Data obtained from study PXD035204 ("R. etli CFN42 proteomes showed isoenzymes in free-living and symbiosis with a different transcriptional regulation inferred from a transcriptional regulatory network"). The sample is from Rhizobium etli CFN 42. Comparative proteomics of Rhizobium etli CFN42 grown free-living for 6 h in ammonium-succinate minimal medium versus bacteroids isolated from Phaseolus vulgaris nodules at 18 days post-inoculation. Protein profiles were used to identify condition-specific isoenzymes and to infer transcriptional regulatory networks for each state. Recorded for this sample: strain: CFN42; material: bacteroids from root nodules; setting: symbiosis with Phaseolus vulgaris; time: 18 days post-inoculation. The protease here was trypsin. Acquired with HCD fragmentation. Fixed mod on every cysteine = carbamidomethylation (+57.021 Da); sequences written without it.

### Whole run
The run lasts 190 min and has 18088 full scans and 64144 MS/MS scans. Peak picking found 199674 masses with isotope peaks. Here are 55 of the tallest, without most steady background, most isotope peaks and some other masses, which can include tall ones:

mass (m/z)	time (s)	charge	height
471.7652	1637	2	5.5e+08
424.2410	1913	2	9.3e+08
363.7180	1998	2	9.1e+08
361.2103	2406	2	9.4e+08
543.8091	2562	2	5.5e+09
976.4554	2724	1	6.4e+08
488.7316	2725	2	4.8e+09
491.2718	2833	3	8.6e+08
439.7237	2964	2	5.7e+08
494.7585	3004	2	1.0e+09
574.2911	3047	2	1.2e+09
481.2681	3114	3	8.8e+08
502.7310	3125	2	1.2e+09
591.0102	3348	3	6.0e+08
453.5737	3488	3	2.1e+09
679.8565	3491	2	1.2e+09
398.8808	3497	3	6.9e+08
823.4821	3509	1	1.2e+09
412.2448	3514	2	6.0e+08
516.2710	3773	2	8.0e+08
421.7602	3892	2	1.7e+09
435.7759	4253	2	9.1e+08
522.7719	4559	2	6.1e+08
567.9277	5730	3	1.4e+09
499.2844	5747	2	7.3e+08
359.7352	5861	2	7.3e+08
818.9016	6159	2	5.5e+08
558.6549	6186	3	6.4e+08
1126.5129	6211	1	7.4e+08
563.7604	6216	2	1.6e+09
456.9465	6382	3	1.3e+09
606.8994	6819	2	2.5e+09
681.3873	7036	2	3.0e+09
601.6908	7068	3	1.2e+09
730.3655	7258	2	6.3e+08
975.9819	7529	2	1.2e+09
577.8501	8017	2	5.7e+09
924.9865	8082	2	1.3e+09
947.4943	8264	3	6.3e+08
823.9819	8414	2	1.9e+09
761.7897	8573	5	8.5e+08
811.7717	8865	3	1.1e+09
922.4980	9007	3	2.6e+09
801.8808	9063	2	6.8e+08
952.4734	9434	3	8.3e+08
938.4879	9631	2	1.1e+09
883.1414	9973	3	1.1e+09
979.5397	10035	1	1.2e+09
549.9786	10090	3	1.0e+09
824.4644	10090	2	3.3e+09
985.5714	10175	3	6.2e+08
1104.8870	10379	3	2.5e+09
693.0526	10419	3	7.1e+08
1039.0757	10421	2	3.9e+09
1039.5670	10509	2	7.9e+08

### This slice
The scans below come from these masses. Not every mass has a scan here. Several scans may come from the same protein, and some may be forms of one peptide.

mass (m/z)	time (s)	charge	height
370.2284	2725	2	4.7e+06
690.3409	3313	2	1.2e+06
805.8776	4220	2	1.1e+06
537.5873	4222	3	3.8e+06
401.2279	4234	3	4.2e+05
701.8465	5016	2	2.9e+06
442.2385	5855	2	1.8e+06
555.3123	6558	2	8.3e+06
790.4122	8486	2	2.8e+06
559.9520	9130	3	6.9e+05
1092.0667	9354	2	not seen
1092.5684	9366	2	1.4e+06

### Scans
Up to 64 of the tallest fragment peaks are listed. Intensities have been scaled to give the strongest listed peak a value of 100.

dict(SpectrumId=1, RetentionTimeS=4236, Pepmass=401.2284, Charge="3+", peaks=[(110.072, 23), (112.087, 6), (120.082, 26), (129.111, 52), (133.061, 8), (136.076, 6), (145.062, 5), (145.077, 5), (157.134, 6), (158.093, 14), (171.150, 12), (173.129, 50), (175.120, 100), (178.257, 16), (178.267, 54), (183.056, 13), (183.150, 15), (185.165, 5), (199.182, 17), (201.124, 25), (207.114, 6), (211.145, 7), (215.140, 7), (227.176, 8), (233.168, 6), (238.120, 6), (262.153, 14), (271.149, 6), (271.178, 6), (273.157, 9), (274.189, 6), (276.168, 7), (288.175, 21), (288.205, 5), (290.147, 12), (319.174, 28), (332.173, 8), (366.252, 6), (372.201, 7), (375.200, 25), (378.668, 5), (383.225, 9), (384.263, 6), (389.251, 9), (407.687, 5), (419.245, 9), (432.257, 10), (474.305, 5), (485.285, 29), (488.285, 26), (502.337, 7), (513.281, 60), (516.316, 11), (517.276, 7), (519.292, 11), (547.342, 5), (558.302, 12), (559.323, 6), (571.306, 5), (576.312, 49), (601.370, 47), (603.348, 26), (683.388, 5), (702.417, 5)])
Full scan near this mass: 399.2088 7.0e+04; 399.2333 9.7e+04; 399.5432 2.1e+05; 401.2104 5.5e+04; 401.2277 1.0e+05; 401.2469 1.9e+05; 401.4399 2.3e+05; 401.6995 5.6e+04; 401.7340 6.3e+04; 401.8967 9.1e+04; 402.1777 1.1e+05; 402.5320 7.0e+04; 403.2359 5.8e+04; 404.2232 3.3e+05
Leading candidate: RDGALLGSLSGR [near certain, 99%]
What each peak is: imm(R-NH3) (112.087) | y1-NH3+ (158.093) | y1+ (175.120) | y3+ (319.174) | y4+ (432.257) | a5+ (485.285) | b5+ (513.281) | y5+ (519.292) | y6-H2O+ (558.302) | y6+ (576.312) | b7+ (683.388)

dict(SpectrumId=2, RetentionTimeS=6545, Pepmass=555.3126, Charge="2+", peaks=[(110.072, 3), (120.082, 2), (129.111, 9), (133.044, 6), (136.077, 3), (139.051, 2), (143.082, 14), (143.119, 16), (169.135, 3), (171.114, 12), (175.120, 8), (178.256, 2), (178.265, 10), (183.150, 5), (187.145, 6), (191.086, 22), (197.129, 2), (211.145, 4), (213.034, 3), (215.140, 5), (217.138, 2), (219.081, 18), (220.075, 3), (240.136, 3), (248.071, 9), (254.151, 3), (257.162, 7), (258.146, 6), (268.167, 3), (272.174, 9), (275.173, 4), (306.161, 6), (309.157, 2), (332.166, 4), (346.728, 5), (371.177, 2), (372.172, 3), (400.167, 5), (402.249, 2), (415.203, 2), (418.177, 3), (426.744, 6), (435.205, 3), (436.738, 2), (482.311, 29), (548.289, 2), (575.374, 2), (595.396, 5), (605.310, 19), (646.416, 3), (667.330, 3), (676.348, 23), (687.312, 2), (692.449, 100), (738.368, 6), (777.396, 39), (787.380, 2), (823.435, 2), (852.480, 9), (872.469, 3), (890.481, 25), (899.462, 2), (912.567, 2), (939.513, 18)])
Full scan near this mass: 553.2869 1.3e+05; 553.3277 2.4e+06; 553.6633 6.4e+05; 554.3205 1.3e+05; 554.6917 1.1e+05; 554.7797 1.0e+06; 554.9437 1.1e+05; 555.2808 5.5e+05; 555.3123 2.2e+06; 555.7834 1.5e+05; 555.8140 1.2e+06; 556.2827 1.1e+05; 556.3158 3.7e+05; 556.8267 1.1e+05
Leading candidate: GLSCPLPLPR [near certain, 99%]
What each peak is: imm(C(cam)) (133.044) | a2+ (143.119) | b2+ (171.114) | y1+ (175.120) | internal PL-CO (183.150) | internal PL (211.145) | internal SC-CO (220.075) | b3-H2O+ (240.136) | internal SC (248.071) | b3+ (258.146) | y2+ (272.174) | y6++ (346.728) | internal CPL (371.177) | b4-H2O+ (400.167) | b4+ (418.177) | y7++ (426.744) | y4+ (482.311) | y5+ (595.396) | y6+ (692.449) | y7+ (852.480) | y8+ (939.513)
Probably co-isolated: SMLTAGLEMR (2+), giving b2+ (219.081) | y2+ (306.161) | b3+ (332.166) | y3+ (435.205) | y4+ (548.289) | y5+ (605.310) | y6+ (676.348) | y7+ (777.396) | y8+ (890.481)

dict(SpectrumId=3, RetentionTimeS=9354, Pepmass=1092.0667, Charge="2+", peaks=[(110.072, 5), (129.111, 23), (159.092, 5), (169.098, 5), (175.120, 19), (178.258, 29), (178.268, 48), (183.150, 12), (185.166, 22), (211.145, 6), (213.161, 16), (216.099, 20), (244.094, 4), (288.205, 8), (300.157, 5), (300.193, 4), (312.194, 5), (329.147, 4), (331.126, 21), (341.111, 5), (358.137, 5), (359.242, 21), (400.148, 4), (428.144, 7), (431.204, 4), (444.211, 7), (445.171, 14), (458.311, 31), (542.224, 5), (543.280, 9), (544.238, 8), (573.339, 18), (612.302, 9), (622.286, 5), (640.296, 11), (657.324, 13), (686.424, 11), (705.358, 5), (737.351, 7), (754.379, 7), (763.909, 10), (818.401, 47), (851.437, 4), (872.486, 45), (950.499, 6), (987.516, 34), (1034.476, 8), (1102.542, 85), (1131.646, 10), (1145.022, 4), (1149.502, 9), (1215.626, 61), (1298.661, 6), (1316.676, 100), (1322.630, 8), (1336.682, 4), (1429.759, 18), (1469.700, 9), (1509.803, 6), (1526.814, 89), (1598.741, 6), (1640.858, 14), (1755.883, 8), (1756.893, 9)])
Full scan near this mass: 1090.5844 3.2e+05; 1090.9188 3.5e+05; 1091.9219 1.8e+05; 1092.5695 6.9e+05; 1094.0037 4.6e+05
Leading candidate: VISQDNPITLDDGEIDVAIR [near certain, 99%]
What each peak is: y1+ (175.120) | internal PI-CO (183.150) | a2+ (185.166) | internal PI (211.145) | b2+ (213.161) | internal SQ (216.099) | internal QD (244.094) | y2+ (288.205) | internal GEI (300.157) | b3+ (300.193) | internal PIT (312.194) | internal SQD (331.126) | internal QDN (358.137) | y3+ (359.242) | internal ISQD (444.211) | internal SQDN (445.171) | y4+ (458.311) | b5+ (543.280) | y5+ (573.339) | b6-NH3+ (640.296) | b6+ (657.324) | y6+ (686.424) | b7-NH3+ (737.351) | b7+ (754.379) | y14++ (763.909) | y8+ (872.486) | b9-H2O+ (950.499) | y9+ (987.516) | y10+ (1102.542) | y11+ (1215.626) | y12-H2O+ (1298.661) | y12+ (1316.676) | y13+ (1429.759) | y14+ (1526.814) | y15+ (1640.858) | y16+ (1755.883) | y16+ 13C (1756.893)

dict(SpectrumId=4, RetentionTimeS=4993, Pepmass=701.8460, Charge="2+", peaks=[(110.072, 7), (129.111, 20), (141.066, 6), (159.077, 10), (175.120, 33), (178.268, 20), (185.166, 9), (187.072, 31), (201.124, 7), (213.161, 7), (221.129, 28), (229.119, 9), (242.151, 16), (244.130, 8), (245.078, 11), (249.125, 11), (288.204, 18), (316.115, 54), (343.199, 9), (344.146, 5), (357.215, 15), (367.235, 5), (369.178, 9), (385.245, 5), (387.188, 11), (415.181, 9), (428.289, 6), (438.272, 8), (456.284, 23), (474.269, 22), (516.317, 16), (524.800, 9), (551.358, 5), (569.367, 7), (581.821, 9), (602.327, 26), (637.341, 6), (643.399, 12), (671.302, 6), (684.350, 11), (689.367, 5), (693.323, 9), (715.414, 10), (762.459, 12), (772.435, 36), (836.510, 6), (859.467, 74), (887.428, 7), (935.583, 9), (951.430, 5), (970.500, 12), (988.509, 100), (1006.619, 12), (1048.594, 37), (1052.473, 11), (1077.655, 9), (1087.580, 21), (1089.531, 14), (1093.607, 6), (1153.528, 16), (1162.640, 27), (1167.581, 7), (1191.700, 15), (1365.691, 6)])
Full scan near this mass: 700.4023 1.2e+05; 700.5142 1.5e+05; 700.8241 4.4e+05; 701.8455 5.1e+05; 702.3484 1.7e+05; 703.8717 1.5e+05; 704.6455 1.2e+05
Leading candidate: ADEVESGLQGEIR [near certain, 99%]
What each peak is: a2+ (159.077) | y1+ (175.120) | b2+ (187.072) | internal EV-CO (201.124) | internal EV (229.119) | internal LQ (242.151) | internal DE (245.078) | y2+ (288.204) | b3+ (316.115) | internal DEV (344.146) | a4+ (387.188) | b4+ (415.181) | y4+ (474.269) | y5+ (602.327) | y6+ (715.414) | y7+ (772.435) | y8+ (859.467) | y9-H2O+ (970.500) | y9+ (988.509) | y10+ (1087.580)

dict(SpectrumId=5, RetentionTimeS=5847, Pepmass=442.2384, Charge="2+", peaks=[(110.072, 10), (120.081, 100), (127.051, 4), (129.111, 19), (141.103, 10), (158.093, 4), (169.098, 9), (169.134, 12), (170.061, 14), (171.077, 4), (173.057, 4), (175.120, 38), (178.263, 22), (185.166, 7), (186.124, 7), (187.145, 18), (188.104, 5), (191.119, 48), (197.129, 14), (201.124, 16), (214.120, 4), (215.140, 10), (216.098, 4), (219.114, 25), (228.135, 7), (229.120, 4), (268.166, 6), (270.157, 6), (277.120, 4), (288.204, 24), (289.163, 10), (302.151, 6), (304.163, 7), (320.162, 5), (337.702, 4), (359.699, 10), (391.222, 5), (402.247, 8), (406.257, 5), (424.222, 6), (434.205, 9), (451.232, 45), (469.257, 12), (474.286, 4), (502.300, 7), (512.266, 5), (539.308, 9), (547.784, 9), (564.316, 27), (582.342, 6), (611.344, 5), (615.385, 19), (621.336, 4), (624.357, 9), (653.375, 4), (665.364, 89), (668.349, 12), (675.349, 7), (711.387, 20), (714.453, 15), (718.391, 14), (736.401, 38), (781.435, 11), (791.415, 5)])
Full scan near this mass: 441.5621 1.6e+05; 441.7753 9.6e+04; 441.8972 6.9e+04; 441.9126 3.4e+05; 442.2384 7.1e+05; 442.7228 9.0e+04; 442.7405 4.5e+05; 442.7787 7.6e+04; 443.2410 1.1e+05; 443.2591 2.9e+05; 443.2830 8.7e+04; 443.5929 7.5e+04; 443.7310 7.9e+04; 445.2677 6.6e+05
Leading candidate: FATLFER [near certain, 99%]
What each peak is: imm(F) (120.081) | y1-NH3+ (158.093) | y1+ (175.120) | internal TL-CO (187.145) | a2+ (191.119) | internal TL-H2O (197.129) | internal TL (215.140) | b2+ (219.114) | internal FE (277.120) | b3-H2O+ (302.151) | y2+ (304.163) | b3+ (320.162) | y6-H2O++ (359.699) | y3-NH3+ (434.205) | y3+ (451.232) | y4+ (564.316) | y5+ (665.364) | y6-H2O+ (718.391) | y6+ (736.401)

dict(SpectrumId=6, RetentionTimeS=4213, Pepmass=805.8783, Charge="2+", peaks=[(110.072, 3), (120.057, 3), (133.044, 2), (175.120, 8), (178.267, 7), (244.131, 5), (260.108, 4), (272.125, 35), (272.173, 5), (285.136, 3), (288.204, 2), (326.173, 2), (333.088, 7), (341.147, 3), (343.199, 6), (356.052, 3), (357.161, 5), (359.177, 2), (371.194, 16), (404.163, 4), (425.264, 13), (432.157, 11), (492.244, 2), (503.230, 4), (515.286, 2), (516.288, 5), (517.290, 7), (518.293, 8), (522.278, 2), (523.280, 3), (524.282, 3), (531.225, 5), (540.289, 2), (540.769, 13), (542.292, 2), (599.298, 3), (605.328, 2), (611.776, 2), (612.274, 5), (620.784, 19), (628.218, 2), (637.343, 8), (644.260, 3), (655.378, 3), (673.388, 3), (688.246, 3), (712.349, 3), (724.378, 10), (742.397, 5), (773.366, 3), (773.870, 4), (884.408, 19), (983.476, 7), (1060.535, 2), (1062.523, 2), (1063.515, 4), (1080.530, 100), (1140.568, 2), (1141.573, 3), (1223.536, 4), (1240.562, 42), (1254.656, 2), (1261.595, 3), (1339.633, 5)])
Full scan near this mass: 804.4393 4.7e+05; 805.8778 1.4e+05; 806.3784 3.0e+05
Leading candidate: GDVVCPVCSPDHLR [near certain, 99%]
What each peak is: imm(H) (110.072) | imm(C(cam)) (133.044) | y1+ (175.120) | a3+ (244.131) | internal VC (260.108) | b3+ (272.125) | y2+ (288.204) | a4+ (343.199) | internal VCP (357.161) | internal VVC (359.177) | b4+ (371.194) | y3+ (425.264) | y8++ (492.244) | a5+ (503.230) | y4-H2O+ (522.278) | b5+ (531.225) | y4+ (540.289) | y9++ (540.769) | y10-H2O++ (611.776) | y10-NH3++ (612.274) | y10++ (620.784) | y5+ (637.343) | y6+ (724.378) | y7+ (884.408) | y8+ (983.476) | y9-H2O+ (1062.523) | y9+ (1080.530) | y10-NH3+ (1223.536) | y10+ (1240.562) | y11+ (1339.633)

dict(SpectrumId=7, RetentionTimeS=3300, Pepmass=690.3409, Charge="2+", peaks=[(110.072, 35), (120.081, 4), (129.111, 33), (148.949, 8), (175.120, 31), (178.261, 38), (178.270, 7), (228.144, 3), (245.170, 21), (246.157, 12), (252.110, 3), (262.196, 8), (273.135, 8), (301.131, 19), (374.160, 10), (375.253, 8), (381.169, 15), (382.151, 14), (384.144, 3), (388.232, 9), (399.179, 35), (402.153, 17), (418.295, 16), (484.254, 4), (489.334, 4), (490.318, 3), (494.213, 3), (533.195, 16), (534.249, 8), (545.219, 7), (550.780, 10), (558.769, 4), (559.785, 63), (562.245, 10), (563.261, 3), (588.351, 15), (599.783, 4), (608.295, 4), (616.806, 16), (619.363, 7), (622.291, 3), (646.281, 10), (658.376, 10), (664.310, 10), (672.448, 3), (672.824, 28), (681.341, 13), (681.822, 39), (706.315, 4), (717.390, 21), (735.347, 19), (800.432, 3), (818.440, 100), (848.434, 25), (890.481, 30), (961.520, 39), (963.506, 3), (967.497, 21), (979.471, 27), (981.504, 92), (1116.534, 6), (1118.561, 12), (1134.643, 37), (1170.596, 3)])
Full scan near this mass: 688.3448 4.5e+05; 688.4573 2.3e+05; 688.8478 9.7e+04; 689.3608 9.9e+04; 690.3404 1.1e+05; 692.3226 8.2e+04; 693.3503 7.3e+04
Leading candidate: FNHYTESIAAAR [near certain, 99%]
What each peak is: imm(H) (110.072) | imm(F) (120.081) | y1+ (175.120) | y2+ (246.157) | internal NH (252.110) | internal HY-CO (273.135) | internal HY (301.131) | b3-H2O+ (381.169) | b3-NH3+ (382.151) | y4+ (388.232) | b3+ (399.179) | a4+ (534.249) | b4-NH3+ (545.219) | y10-H2O++ (550.780) | y10++ (559.785) | b4+ (562.245) | y6+ (588.351) | y11-NH3++ (608.295) | y11++ (616.806) | precursor-H2O++ (681.341) | precursor-NH3++ (681.822) | y7+ (717.390) | y8-H2O+ (800.432) | y8+ (818.440) | y9+ (981.504) | y10+ (1118.561)

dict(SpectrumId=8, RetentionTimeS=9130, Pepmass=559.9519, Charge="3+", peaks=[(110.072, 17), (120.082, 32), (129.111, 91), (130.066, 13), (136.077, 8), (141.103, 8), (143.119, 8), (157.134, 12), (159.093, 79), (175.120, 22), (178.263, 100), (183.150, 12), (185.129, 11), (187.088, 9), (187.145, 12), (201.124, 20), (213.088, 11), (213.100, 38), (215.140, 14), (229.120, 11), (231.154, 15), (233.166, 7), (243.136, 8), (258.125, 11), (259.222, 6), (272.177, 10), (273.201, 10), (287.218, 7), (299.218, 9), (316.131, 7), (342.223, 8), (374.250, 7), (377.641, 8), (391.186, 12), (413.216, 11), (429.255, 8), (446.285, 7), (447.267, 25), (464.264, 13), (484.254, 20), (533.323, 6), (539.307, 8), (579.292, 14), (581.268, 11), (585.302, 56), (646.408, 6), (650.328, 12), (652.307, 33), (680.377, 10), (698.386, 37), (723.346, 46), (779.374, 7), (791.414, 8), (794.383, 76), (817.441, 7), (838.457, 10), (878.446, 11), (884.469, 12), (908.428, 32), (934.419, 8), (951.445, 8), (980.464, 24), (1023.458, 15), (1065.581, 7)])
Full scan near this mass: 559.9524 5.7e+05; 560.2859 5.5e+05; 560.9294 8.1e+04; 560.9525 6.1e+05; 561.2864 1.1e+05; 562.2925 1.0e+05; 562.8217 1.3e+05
Leading candidate: SHAGDLAAAWLTASLHG [near certain, 99%]
What each peak is: imm(H) (110.072) | imm(W) (159.093) | y2+ (213.100) | y4+ (413.216) | y5+ (484.254) | b6+ (581.268) | y6+ (585.302) | b7+ (652.307) | y7-H2O+ (680.377) | y7+ (698.386) | b8+ (723.346) | b9+ (794.383) | y8+ (884.469) | b10+ (980.464)

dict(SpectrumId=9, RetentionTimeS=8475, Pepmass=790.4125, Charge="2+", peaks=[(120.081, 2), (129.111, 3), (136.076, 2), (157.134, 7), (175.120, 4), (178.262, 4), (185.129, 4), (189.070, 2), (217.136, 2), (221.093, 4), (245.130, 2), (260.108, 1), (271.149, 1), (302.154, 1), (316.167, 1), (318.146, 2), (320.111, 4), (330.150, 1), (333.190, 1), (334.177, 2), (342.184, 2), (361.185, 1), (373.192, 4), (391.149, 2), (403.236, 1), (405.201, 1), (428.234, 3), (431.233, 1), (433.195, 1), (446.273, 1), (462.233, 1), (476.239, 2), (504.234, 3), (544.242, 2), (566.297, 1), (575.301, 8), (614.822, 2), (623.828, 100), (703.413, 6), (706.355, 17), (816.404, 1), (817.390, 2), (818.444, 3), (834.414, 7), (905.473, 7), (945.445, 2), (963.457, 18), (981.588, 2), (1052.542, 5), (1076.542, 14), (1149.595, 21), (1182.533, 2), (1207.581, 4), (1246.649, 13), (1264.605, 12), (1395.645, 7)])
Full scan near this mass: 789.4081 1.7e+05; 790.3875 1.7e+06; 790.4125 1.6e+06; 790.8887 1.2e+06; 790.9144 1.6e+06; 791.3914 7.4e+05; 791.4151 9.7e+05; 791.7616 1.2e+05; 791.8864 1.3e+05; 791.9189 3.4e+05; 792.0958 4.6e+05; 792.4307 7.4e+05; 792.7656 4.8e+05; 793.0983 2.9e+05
Leading candidate: YGLPPFSDGTVIASR [near certain, 99%]
What each peak is: imm(F) (120.081) | imm(Y) (136.076) | y1+ (175.120) | internal PF-CO (217.136) | b2+ (221.093) | internal PF (245.130) | b3-H2O+ (316.167) | y3+ (333.190) | b3+ (334.177) | internal PPF (342.184) | a4+ (403.236) | b4+ (431.233) | y4+ (446.273) | internal PPFSD (544.242) | y11-H2O++ (566.297) | y11++ (575.301) | y12-H2O++ (614.822) | y12++ (623.828) | y7+ (703.413) | y8+ (818.444) | y9+ (905.473) | y10+ (1052.542) | y11+ (1149.595) | y12+ (1246.649)
Probably co-isolated: AIMGMIEQPFTGER (2+), giving b2+ (185.129) | y3+ (361.185) | b4+ (373.192) | y4+ (462.233) | b5+ (504.234) | y6+ (706.355) | y7+ (834.414) | y8+ (963.457) | y9+ (1076.542) | y10+ (1207.581) | y11+ (1264.605) | y12+ (1395.645)

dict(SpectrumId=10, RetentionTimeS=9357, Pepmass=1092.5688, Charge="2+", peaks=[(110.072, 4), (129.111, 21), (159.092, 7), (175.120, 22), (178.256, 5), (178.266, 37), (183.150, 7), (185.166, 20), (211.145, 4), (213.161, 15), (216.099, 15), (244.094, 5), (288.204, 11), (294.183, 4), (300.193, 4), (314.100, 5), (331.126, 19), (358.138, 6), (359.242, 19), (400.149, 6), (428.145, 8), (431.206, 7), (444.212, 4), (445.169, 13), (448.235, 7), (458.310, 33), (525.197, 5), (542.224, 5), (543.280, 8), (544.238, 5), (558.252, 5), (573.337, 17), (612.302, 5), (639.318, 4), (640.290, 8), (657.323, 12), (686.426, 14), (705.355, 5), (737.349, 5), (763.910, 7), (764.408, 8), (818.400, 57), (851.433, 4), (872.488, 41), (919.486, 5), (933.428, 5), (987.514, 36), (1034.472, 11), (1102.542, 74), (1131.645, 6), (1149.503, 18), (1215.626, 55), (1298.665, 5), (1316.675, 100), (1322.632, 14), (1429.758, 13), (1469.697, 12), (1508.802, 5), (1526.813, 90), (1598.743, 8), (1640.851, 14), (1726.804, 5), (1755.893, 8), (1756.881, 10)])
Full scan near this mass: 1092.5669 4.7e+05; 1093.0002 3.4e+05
Leading candidate: VISQDNPITLDDGEIDVAIR selected as M+1 [near certain, 99%]
What each peak is: y1+ (175.120) | internal PI-CO (183.150) | a2+ (185.166) | internal PI (211.145) | b2+ (213.161) | internal SQ (216.099) | internal QD (244.094) | y2+ (288.204) | b3+ (300.193) | internal SQD (331.126) | internal QDN (358.138) | y3+ (359.242) | internal ISQD (444.212) | internal SQDN (445.169) | y4+ (458.310) | b5+ (543.280) | y5+ (573.337) | b6-H2O+ (639.318) | b6-NH3+ (640.290) | b6+ (657.323) | y6+ (686.426) | b7-NH3+ (737.349) | y14++ (763.910) | y14++ 13C (764.408) | y8+ (872.488) | y9+ (987.514) | y10+ (1102.542) | y11+ (1215.626) | y12-H2O+ (1298.665) | y12+ (1316.675) | y13+ (1429.758) | y14-H2O+ (1508.802) | y14+ (1526.813) | y15+ (1640.851) | y16+ (1755.893) | y16+ 13C (1756.881)

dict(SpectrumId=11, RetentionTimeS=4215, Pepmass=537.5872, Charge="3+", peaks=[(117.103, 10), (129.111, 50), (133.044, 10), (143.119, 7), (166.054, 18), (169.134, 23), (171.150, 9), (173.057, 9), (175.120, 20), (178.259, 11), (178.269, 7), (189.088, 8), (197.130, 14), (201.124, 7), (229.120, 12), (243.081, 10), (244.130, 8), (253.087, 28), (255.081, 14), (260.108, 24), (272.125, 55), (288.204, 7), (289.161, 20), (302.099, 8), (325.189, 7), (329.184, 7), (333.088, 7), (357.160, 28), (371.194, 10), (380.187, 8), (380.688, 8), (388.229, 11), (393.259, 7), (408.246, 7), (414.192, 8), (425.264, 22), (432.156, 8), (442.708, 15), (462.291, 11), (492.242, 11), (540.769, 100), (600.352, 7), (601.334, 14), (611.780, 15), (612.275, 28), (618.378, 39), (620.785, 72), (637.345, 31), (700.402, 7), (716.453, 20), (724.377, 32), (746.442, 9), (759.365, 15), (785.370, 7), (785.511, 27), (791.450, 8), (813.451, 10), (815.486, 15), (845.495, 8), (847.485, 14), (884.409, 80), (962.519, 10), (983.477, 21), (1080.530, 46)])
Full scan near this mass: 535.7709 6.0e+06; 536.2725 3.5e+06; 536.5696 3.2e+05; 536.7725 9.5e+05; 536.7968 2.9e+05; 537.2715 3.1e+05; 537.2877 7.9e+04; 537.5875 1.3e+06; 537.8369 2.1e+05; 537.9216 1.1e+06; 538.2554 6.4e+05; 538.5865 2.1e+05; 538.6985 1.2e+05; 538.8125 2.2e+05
The same neutral mass as scan 6, in a different charge state and at about the same time. The peaks in common include that scan's y5+, y6+, y7+, y8+, y8++, y9+, y9++ and y10++.
Leading candidate: GDVVCPVCSPDHLR [near certain, 99%]
What each peak is: imm(C(cam)) (133.044) | internal PV-CO (169.134) | b2+ (173.057) | y1+ (175.120) | internal PV (197.130) | a3+ (244.130) | internal VC (260.108) | b3+ (272.125) | y2+ (288.204) | internal VCP (357.160) | b4+ (371.194) | y3+ (425.264) | y7++ (442.708) | y8++ (492.242) | y9++ (540.769) | y10-H2O++ (611.780) | y10-NH3++ (612.275) | y10++ (620.785) | y5+ (637.345) | y6+ (724.377) | y7+ (884.409) | y8+ (983.477) | y9+ (1080.530)

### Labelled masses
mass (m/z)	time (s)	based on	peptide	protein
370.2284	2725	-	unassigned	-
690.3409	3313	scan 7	FNHYTESIAAAR	Transcriptional regulator protein, LysR family (Q2JYQ9)
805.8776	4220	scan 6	GDVVCPVCSPDHLR	Transcriptional regulator protein, LysR family (Q2JYQ9)
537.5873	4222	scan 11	GDVVCPVCSPDHLR	Transcriptional regulator protein, LysR family (Q2JYQ9)
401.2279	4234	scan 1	RDGALLGSLSGR	thrB
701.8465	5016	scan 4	ADEVESGLQGEIR	thrB
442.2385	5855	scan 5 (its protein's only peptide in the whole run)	FATLFER	Probable transcriptional regulator protein, MarR family (Q2K313) (rests on one peptide)
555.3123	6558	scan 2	GLSCPLPLPR	thrB
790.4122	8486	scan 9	YGLPPFSDGTVIASR	Transcriptional regulator protein, LysR family (Q2JYQ9)
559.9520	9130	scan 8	SHAGDLAAAWLTASLHG	Transcriptional regulator protein, LysR family (Q2JYQ9)
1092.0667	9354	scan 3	VISQDNPITLDDGEIDVAIR	Transcriptional regulator protein, LysR family (Q2JYQ9)
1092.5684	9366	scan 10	VISQDNPITLDDGEIDVAIR selected as M+1	Transcriptional regulator protein, LysR family (Q2JYQ9)

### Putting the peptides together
- Scans 1, 2 and 4: 3 peptides of Homoserine kinase (thrB, Q2KBL3). These scans cover residues 76-97 and 159-171 of its 321 residues.
- Scans 3, 6, 7, 8, 9, 10 and 11: 5 peptides of Transcriptional regulator protein, LysR family (RHE_PF00387, Q2JYQ9). These scans cover residues 128-176, 221-232 and 279-295 of its 295 residues.